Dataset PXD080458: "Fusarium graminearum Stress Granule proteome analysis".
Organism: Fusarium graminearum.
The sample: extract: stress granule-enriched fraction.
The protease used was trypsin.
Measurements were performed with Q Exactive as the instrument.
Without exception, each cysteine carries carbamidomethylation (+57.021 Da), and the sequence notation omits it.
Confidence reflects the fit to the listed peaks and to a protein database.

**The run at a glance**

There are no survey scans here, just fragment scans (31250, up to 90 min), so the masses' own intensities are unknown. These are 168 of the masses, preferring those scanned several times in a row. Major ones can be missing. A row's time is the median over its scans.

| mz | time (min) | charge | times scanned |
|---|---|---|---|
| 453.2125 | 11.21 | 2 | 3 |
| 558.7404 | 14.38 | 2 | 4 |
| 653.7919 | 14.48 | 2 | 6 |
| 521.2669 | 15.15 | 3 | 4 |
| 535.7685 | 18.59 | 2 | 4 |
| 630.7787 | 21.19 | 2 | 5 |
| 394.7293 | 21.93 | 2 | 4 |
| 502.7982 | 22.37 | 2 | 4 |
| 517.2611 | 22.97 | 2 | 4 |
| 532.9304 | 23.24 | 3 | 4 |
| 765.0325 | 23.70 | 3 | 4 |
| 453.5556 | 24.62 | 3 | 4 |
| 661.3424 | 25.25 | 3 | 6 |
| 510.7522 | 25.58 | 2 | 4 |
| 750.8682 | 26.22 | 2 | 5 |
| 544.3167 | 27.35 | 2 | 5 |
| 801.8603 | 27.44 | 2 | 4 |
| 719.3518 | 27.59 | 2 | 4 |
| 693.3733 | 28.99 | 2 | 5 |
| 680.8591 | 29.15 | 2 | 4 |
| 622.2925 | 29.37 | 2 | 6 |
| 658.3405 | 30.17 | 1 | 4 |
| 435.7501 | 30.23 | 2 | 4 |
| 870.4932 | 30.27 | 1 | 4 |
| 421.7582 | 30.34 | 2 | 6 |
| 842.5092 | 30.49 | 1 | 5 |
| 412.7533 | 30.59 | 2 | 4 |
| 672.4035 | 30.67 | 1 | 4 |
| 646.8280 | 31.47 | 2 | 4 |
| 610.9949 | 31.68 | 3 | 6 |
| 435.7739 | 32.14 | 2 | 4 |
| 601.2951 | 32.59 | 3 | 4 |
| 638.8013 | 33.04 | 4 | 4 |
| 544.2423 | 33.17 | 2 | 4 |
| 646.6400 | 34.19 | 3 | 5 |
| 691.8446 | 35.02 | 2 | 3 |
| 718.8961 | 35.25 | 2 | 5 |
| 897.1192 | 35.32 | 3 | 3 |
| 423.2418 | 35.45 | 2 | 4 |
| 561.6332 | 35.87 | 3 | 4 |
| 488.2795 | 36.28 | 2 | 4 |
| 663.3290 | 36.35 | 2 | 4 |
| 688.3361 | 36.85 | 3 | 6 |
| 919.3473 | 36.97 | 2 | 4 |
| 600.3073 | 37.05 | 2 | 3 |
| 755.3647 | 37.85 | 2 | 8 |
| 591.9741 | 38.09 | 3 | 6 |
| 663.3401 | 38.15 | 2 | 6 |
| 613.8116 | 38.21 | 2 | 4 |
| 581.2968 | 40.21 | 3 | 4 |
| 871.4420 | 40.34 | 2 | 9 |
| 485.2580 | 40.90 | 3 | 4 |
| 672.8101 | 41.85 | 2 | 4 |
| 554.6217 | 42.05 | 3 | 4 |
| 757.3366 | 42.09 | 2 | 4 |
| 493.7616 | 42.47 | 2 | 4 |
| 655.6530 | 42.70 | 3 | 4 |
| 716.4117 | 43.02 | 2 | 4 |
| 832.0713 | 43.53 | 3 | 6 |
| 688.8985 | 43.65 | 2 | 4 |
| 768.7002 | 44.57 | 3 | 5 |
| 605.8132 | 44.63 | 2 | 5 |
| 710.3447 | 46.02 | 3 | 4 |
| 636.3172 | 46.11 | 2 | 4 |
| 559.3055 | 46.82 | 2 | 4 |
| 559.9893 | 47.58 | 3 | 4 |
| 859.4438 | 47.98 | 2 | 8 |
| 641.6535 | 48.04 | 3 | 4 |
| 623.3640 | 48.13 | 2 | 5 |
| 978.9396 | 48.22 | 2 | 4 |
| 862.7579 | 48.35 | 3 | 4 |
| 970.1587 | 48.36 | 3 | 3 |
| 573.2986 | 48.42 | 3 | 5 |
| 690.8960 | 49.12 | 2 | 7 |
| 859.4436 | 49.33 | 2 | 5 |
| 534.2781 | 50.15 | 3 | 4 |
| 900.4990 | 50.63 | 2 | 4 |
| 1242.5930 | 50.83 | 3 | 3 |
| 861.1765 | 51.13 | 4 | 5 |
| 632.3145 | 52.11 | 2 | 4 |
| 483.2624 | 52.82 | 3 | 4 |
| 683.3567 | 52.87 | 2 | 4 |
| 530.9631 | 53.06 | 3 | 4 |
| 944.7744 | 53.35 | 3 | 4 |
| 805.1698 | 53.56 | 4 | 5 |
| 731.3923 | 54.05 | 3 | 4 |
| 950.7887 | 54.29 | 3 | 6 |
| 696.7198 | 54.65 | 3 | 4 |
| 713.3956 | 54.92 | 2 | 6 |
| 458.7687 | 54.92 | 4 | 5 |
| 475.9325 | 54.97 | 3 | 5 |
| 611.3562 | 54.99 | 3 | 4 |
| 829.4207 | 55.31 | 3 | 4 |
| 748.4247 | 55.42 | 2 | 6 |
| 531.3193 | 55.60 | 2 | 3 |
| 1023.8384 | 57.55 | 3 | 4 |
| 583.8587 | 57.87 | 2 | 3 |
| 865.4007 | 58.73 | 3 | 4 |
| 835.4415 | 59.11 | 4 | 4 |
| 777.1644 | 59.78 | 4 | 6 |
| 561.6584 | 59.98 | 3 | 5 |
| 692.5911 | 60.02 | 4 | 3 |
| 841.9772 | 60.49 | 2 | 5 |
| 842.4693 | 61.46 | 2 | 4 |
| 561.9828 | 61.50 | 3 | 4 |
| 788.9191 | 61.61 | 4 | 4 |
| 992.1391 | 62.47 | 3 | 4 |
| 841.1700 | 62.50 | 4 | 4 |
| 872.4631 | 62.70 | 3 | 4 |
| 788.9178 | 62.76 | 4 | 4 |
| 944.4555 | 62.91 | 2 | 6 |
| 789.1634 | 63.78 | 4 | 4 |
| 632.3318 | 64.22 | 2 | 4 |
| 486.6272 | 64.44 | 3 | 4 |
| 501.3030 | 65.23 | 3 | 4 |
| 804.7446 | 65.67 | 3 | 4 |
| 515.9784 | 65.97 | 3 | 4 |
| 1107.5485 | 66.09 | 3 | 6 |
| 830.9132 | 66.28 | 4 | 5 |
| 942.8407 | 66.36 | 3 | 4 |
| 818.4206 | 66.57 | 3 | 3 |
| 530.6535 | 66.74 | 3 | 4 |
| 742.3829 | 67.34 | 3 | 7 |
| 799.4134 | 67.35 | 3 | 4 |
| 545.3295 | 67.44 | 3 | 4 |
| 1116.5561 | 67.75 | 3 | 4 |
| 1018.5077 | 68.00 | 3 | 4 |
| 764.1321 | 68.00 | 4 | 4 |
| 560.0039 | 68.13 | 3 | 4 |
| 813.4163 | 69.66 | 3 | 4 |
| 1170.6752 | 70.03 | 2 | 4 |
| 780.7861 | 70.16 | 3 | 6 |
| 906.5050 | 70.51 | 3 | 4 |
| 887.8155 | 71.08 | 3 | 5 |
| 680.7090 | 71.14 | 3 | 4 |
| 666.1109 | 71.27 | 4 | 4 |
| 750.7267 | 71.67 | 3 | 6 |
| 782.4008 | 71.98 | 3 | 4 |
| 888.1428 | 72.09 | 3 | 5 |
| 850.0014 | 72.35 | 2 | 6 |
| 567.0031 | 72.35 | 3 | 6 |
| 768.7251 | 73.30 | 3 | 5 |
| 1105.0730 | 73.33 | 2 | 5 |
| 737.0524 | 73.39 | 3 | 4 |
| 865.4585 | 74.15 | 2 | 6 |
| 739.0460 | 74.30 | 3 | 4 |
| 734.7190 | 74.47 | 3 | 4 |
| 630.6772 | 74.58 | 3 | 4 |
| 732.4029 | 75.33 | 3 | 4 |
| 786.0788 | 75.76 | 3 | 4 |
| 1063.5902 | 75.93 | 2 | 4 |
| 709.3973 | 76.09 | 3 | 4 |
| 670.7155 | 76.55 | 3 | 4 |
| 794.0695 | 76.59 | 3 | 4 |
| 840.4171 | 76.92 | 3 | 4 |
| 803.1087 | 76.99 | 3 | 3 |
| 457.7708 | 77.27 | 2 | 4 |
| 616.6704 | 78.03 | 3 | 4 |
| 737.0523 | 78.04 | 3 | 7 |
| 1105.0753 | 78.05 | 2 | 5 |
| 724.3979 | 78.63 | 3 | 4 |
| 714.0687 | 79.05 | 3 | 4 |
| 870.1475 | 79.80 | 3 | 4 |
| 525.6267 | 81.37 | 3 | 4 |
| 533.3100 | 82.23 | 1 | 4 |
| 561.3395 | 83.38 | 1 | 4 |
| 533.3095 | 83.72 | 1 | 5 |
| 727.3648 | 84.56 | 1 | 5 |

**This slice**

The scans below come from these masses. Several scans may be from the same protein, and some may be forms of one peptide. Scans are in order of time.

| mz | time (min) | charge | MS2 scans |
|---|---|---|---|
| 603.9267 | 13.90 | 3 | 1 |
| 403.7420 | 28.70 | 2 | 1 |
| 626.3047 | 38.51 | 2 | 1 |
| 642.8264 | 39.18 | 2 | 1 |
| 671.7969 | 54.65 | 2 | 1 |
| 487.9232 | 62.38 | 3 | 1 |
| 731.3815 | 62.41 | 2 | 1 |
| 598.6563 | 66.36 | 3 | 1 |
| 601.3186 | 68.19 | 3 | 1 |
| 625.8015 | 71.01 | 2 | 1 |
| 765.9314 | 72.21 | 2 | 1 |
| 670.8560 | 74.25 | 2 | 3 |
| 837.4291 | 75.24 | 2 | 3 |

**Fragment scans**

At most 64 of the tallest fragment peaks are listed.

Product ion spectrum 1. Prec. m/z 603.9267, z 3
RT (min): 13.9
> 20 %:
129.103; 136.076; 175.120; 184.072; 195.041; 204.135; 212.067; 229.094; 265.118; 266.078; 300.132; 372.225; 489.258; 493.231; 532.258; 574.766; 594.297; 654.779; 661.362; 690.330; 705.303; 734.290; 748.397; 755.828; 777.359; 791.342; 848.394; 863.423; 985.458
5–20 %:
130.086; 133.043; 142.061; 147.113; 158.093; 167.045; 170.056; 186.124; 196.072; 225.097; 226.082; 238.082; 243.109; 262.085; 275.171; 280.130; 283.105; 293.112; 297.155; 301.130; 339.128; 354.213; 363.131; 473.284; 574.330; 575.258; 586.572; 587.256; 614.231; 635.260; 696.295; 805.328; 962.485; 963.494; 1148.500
Ion assignments:
147.113,y1 +K
204.135,y2 +G
275.171,y3 +A
372.225,y4 +P
532.258,y5 +C
690.330,y7 +GT
777.359,y8 +S
848.394,y9 +A
985.458,y10 +H
493.231,y10^2
574.766,y11^2 +Y
654.779,y12^2 +C
705.303,y13^2 +T
755.828,y14^2 +T
791.342,y15^2 +A
229.094,b2 +NN
300.132,b3 +A
129.103,y1-H2O
130.086,y1-NH3
186.124,y2-H2O
354.213,y4-H2O
696.295,y13-H2O^2
212.067,b2-NH3
283.105,b3-NH3
262.085,internal-TC
301.130,internal-YH
133.043,imm(C(cam))
136.076,imm(Y)
Best hit: NNATTCYHASGTCPAGK (0.99)
Source protein: Uncharacterized protein (MDCFG202_LOCUS142868, A0A8H3K5F5, Gibberella zeae)

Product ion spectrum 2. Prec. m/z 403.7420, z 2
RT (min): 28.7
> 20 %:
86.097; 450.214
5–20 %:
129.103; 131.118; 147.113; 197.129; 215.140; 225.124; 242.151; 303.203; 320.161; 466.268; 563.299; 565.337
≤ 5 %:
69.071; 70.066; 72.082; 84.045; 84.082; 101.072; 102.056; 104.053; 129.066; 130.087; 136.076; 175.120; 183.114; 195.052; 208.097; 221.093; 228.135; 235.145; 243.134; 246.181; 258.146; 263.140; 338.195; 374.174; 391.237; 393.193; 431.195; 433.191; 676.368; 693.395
Ion assignments:
147.113,y1 +K
246.181,y2 +V
303.203,y3 +G
466.268,y4 +Y
565.337,y5 +V
693.395,y6 +Q
242.151,b2 +LQ
129.103,y1-H2O
130.087,y1-NH3
676.368,y6-NH3
225.124,b2-NH3
221.093,internal-YG
228.135,internal-QV
235.145,internal-VY-CO
263.140,internal-VY
320.161,internal-VYG
72.082,imm(V)
84.045,imm(Q-NH3)
84.082,imm(K-NH3)
86.097,imm(L/I)
101.072,imm(Q)
136.076,imm(Y)
Best hit: LQVYGVK (0.99)
Source protein: Uncharacterized protein (MDCFG202_LOCUS142868, A0A8H3K5F5, Gibberella zeae)

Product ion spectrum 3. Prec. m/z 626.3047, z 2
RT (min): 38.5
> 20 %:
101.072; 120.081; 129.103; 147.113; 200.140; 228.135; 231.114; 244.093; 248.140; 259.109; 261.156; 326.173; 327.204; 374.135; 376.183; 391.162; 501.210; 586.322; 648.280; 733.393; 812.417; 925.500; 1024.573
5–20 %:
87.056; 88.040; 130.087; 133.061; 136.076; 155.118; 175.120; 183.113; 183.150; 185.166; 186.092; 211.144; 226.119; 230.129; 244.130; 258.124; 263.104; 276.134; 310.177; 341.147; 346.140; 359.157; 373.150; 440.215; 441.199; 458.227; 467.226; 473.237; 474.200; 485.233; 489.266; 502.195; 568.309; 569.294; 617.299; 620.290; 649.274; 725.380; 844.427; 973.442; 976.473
Ion assignments:
147.113,y1 +K
261.156,y2 +N
376.183,y3 +D
489.266,y4 +I
586.322,y5 +P
733.393,y6 +F
976.473,y8 +DQ
276.134,b2 +QF
391.162,b3 +D
129.103,y1-H2O
130.087,y1-NH3
244.130,y2-NH3
359.157,y3-NH3
568.309,y5-H2O
569.294,y5-NH3
844.427,y7-NH3
258.124,b2-H2O
259.109,b2-NH3
373.150,b3-H2O
374.135,b3-NH3
501.210,b4-H2O
502.195,b4-NH3
648.280,b5-H2O
973.442,b8-H2O
101.072,a1
248.140,a2
617.299,p-H2O^2
183.150,internal-PI-CO
211.144,internal-PI
244.093,internal-DQ
263.104,internal-FD
326.173,internal-PID
440.215,internal-PIDN
473.237,internal-FPID
87.056,imm(N)
88.040,imm(D)
120.081,imm(F)
Best hit: QFDQFPIDNK (0.99)
Source protein: Uncharacterized protein (MDCFG202_LOCUS142868, A0A8H3K5F5, Gibberella zeae)

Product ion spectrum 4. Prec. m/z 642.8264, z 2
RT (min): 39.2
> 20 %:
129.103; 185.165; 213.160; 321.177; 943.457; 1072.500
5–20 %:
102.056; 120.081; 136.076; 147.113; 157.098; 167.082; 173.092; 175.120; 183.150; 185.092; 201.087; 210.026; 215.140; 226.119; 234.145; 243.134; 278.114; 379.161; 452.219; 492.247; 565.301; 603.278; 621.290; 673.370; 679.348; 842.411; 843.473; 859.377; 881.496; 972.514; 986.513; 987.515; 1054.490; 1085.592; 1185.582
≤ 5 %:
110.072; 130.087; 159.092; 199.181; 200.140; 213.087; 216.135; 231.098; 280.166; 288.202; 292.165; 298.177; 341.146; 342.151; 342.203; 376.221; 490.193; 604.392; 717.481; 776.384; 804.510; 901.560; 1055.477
Ion assignments:
147.113,y1 +K
234.145,y2 +S
321.177,y3 +S
452.219,y4 +M
565.301,y5 +L
679.348,y6 +N
842.411,y7 +Y
943.457,y8 +T
1072.500,y9 +E
1185.582,y10 +L
213.160,b2 +VL
342.203,b3 +E
129.103,y1-H2O
130.087,y1-NH3
216.135,y2-H2O
1054.490,y9-H2O
1055.477,y9-NH3
185.165,a2
213.087,internal-ET-H2O
215.140,internal-LE-CO
231.098,internal-ET
243.134,internal-LE
278.114,internal-YN
379.161,internal-TYN
492.247,internal-TYNL
102.056,imm(E)
136.076,imm(Y)
Best hit: VLETYNLMSSK (0.99)
Source protein: Ribonucleoside-diphosphate reductase (FUG_LOCUS89440, A0A2H3HAQ4, Gibberella zeae)

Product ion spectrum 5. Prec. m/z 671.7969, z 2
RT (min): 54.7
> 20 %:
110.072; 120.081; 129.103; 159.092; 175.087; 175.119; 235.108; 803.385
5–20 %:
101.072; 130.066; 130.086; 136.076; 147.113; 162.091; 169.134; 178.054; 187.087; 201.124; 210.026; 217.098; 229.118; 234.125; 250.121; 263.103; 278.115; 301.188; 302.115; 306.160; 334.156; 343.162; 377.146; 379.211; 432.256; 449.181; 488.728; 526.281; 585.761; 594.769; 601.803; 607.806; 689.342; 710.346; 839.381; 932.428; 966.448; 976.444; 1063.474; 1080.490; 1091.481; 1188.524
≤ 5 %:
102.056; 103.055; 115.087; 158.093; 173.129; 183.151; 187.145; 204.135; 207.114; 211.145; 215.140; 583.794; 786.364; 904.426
Ion assignments:
175.119,y1 +R
379.211,y3 +GF
526.281,y4 +F
689.342,y5 +Y
803.385,y6 +N
966.448,y7 +Y
1080.490,y8 +N
263.103,b2 +DF
377.146,b3 +N
158.093,y1-NH3
786.364,y6-NH3
1063.474,y8-NH3
235.108,a2
250.121,internal-NY-CO
278.115,internal-NY
120.081,imm(F)
136.076,imm(Y)
Best hit: DFNYNYFGFR (0.99)
Source protein: Ribonucleoside-diphosphate reductase (FUG_LOCUS89440, A0A2H3HAQ4, Gibberella zeae)

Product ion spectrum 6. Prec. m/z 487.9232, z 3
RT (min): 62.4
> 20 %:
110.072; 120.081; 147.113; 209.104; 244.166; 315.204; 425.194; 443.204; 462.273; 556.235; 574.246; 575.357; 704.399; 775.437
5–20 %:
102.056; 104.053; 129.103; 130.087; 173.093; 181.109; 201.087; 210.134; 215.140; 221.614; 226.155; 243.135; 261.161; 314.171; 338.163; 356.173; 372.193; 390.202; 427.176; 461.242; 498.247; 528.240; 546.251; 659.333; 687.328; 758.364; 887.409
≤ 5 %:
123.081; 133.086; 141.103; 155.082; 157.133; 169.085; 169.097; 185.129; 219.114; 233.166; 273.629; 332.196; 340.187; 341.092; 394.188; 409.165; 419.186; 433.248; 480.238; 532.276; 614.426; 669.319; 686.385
Ion assignments:
147.113,y1 +K
244.166,y2 +P
315.204,y3 +A
462.273,y4 +F
575.357,y5 +L
704.399,y6 +E
775.437,y7 +A
209.104,b2 +HA
356.173,b3 +F
443.204,b4 +S
574.246,b5 +M
687.328,b6 +I
758.364,b7 +A
887.409,b8 +E
129.103,y1-H2O
130.087,y1-NH3
226.155,y2-H2O
686.385,y6-H2O
338.163,b3-H2O
425.194,b4-H2O
556.235,b5-H2O
669.319,b6-H2O
181.109,a2
546.251,a5
659.333,a6
141.103,internal-AP-CO
157.133,internal-IA-CO
169.097,internal-AP
173.093,internal-AE-CO
185.129,internal-IA
201.087,internal-AE
215.140,internal-EL-CO
219.114,internal-AF
233.166,internal-LF-CO
243.135,internal-EL
261.161,internal-LF
314.171,internal-IAE
332.196,internal-LFA
372.193,internal-ELF-H2O
390.202,internal-ELF
461.242,internal-AELF
102.056,imm(E)
104.053,imm(M)
110.072,imm(H)
120.081,imm(F)
Best hit: HAFSMIAELFAPK (0.99)
Source protein: Uncharacterized protein (MDCFG202_LOCUS142868, A0A8H3K5F5, Gibberella zeae)

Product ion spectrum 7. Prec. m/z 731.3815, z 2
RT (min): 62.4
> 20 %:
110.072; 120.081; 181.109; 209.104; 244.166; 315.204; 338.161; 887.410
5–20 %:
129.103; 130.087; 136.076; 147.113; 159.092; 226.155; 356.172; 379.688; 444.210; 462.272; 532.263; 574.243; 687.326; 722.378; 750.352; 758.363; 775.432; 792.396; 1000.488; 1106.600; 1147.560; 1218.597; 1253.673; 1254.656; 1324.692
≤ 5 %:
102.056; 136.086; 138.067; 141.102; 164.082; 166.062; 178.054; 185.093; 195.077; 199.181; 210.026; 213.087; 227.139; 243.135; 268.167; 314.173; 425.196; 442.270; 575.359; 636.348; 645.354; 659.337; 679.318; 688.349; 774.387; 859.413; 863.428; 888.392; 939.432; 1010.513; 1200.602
Same neutral mass as scan 6, at another charge and at about the same time. The peaks in common include scan 6's b7, b8, y1, y2, y3, y4, y5 and y7.
Ion assignments:
147.113,y1 +K
244.166,y2 +P
315.204,y3 +A
462.272,y4 +F
575.359,y5 +L
775.432,y7 +AE
1106.600,y10 +SMI
1253.673,y11 +F
1324.692,y12 +A
209.104,b2 +HA
356.172,b3 +F
574.243,b5 +SM
687.326,b6 +I
758.363,b7 +A
379.688,b7^2
887.410,b8 +E
444.210,b8^2
1000.488,b9 +L
1147.560,b10 +F
1218.597,b11 +A
129.103,y1-H2O
130.087,y1-NH3
226.155,y2-H2O
227.139,y2-NH3
338.161,b3-H2O
425.196,b4-H2O
1200.602,b11-H2O
181.109,a2
659.337,a6
859.413,a8
722.378,p-H2O^2
243.135,internal-EL
314.173,internal-IAE
102.056,imm(E)
110.072,imm(H)
120.081,imm(F)
Best hit: HAFSMIAELFAPK (0.99)
Source protein: Uncharacterized protein (MDCFG202_LOCUS142868, A0A8H3K5F5, Gibberella zeae)

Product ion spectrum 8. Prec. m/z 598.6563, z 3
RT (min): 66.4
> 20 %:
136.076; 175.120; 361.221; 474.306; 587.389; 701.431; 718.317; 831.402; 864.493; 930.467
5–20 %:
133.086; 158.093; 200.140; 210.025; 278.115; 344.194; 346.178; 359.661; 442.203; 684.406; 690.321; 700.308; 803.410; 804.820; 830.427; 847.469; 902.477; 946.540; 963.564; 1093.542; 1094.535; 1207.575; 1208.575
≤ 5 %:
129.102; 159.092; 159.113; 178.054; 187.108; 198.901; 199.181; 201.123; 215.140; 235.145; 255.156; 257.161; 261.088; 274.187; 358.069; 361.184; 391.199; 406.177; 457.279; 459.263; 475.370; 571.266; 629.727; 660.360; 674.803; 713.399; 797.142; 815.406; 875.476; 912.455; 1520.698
Ion assignments: no ion series assigned
Best hit: no peptide assigned

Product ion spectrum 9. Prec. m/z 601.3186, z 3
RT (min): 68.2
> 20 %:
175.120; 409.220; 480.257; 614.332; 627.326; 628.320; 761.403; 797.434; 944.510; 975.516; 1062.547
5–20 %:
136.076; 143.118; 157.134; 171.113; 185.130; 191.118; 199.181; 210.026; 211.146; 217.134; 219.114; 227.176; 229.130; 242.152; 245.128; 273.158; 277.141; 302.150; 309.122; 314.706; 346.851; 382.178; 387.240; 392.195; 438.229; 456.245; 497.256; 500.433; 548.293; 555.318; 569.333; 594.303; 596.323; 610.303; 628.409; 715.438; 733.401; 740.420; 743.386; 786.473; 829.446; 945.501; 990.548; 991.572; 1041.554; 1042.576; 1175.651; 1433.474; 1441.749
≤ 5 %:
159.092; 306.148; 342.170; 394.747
Ion assignments:
175.120,y1 +R
409.220,y3 +YA
480.257,y4 +A
627.326,y5 +F
797.434,y7 +GI
1041.554,y9 +PF
614.332,b6
761.403,b7 +F
1062.547,b10 +PFG
229.130,y2-NH3
392.195,y3-NH3
610.303,y5-NH3
497.256,b5-H2O
596.323,b6-H2O
743.386,b7-H2O
191.118,internal-FA-CO
217.134,internal-FP-CO
219.114,internal-FA
245.128,internal-FP
302.150,internal-PFG
306.148,internal-AYA
382.178,internal-FAY
136.076,imm(Y)
Best hit: KGPMTVFPFGIFAYAR (0.99)
Source protein: Uncharacterized protein (MDCFG202_LOCUS142868, A0A8H3K5F5, Gibberella zeae)
Another precursor seems to contribute: VAAIEAIAAGFASPSALLK/3 at m/z 600.68, with b2 171.113, b3 242.152, b6 555.318, y7 715.438, y8 786.473

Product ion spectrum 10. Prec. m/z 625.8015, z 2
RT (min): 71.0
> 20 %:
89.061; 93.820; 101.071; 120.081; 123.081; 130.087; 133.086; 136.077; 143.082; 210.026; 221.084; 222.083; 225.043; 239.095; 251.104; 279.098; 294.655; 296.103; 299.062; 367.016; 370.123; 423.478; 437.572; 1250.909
Ion assignments: no ion series assigned
Best hit: no confident match

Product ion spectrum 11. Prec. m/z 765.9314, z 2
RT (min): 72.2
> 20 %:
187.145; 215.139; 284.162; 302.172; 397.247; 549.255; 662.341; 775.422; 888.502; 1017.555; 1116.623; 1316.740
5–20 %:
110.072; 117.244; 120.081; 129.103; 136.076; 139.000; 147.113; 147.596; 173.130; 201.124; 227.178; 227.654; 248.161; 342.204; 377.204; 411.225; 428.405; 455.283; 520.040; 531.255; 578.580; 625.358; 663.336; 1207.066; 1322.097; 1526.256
Ion assignments:
147.113,y1 +K
248.161,y2 +T
377.204,y3 +E
549.255,y5 +GD
662.341,y6 +L
775.422,y7 +L
888.502,y8 +I
1017.555,y9 +E
1116.623,y10 +V
1316.740,y12 +SL
215.139,b2 +TL
302.172,b3 +S
129.103,y1-H2O
284.162,b3-H2O
397.247,b4-H2O
625.358,b6-H2O
187.145,a2
173.130,internal-LS-CO
201.124,internal-LS
227.178,internal-IL
342.204,internal-LVE
Best hit: TLSLVEILLGDETK (0.99)
Source protein: OB domain-containing protein (FUG_LOCUS55358, A0A2H3GB88, Gibberella zeae)

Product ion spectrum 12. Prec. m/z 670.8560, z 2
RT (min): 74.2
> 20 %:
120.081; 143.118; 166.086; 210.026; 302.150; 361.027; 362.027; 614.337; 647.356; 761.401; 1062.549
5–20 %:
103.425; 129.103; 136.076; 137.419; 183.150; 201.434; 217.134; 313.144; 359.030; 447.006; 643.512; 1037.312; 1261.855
Relative to scan 9, this peptide measures about 461.24 Da lighter. Recurring here: scan 9's b6, b7 and b10. Shifted by that mass: scan 9's y5 to 166.086 (y1 here).
Ion assignments:
166.086,y1 +F
614.337,b6
761.401,b7 +F
1062.549,b10 +PFG
302.150,internal-PFG
120.081,imm(F)
Best hit: KGPMTVFPFGIF (0.90)
Source protein: Uncharacterized protein (MDCFG202_LOCUS142868, A0A8H3K5F5, Gibberella zeae)

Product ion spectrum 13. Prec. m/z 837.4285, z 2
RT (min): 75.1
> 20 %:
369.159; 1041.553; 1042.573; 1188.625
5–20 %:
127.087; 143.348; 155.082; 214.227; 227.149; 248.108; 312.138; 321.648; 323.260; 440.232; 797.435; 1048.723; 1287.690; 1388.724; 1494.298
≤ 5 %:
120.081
Ion assignments:
797.435,y7
1041.553,y9 +PF
1188.625,y10 +F
1287.690,y11 +V
155.082,b2 +GP
369.159,b4-H2O
127.087,a2
120.081,imm(F)
Best hit: GPMTVFPFGIFAYAR (0.90)
Source protein: Uncharacterized protein (MDCFG202_LOCUS142868, A0A8H3K5F5, Gibberella zeae)

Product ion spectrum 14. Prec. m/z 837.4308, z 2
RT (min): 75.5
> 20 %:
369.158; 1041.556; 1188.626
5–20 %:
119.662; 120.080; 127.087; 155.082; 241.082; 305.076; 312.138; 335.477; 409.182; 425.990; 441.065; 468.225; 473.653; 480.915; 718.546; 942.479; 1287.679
Same precursor as scan 13 and at about the same time. Recurring here: that scan's b2, y9, y10 and y11.
Ion assignments:
1041.556,y9
1188.626,y10 +F
1287.679,y11 +V
155.082,b2 +GP
369.158,b4-H2O
468.225,b5-H2O
127.087,a2
120.080,imm(F)
Best hit: GPMTVFPFGIFAYAR (0.90)
Source protein: Uncharacterized protein (MDCFG202_LOCUS142868, A0A8H3K5F5, Gibberella zeae)

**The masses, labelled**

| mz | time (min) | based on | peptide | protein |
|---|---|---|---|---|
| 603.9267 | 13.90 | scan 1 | NNATTCYHASGTCPAGK | Uncharacterized protein (A0A8H3K5F5) |
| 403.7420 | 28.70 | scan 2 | LQVYGVK | Uncharacterized protein (A0A8H3K5F5) |
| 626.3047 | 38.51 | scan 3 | QFDQFPIDNK | Uncharacterized protein (A0A8H3K5F5) |
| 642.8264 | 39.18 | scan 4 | VLETYNLMSSK | Ribonucleoside-diphosphate reductase (A0A2H3HAQ4) |
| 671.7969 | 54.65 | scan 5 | DFNYNYFGFR | Ribonucleoside-diphosphate reductase (A0A2H3HAQ4) |
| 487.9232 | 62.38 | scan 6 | HAFSMIAELFAPK | Uncharacterized protein (A0A8H3K5F5) |
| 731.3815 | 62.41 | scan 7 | HAFSMIAELFAPK | Uncharacterized protein (A0A8H3K5F5) |
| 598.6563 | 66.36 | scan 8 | unknown | - |
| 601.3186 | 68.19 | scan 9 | KGPMTVFPFGIFAYAR | Uncharacterized protein (A0A8H3K5F5) |
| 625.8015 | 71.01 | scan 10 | unknown | - |
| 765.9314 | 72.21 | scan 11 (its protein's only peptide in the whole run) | TLSLVEILLGDETK | OB domain-containing protein (A0A2H3GB88) (rests on one peptide) |
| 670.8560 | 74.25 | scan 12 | KGPMTVFPFGIF | Uncharacterized protein (A0A8H3K5F5) |
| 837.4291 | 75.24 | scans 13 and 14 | GPMTVFPFGIFAYAR | Uncharacterized protein (A0A8H3K5F5) |

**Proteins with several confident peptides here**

- Scans 1, 2, 3, 6, 7, 9, 12, 13 and 14: 7 peptides of Uncharacterized protein (MDCFG202_LOCUS142868, A0A8H3K5F5, Gibberella zeae). These scans cover residues 343-358, 403-425, 503-519 and 531-537 of its 575 residues.
- Scans 4 and 5: 2 peptides of Ribonucleoside-diphosphate reductase (FUG_LOCUS89440, A0A2H3HAQ4, Gibberella zeae). These scans cover residues 140-149 and 186-196 of its 895 residues.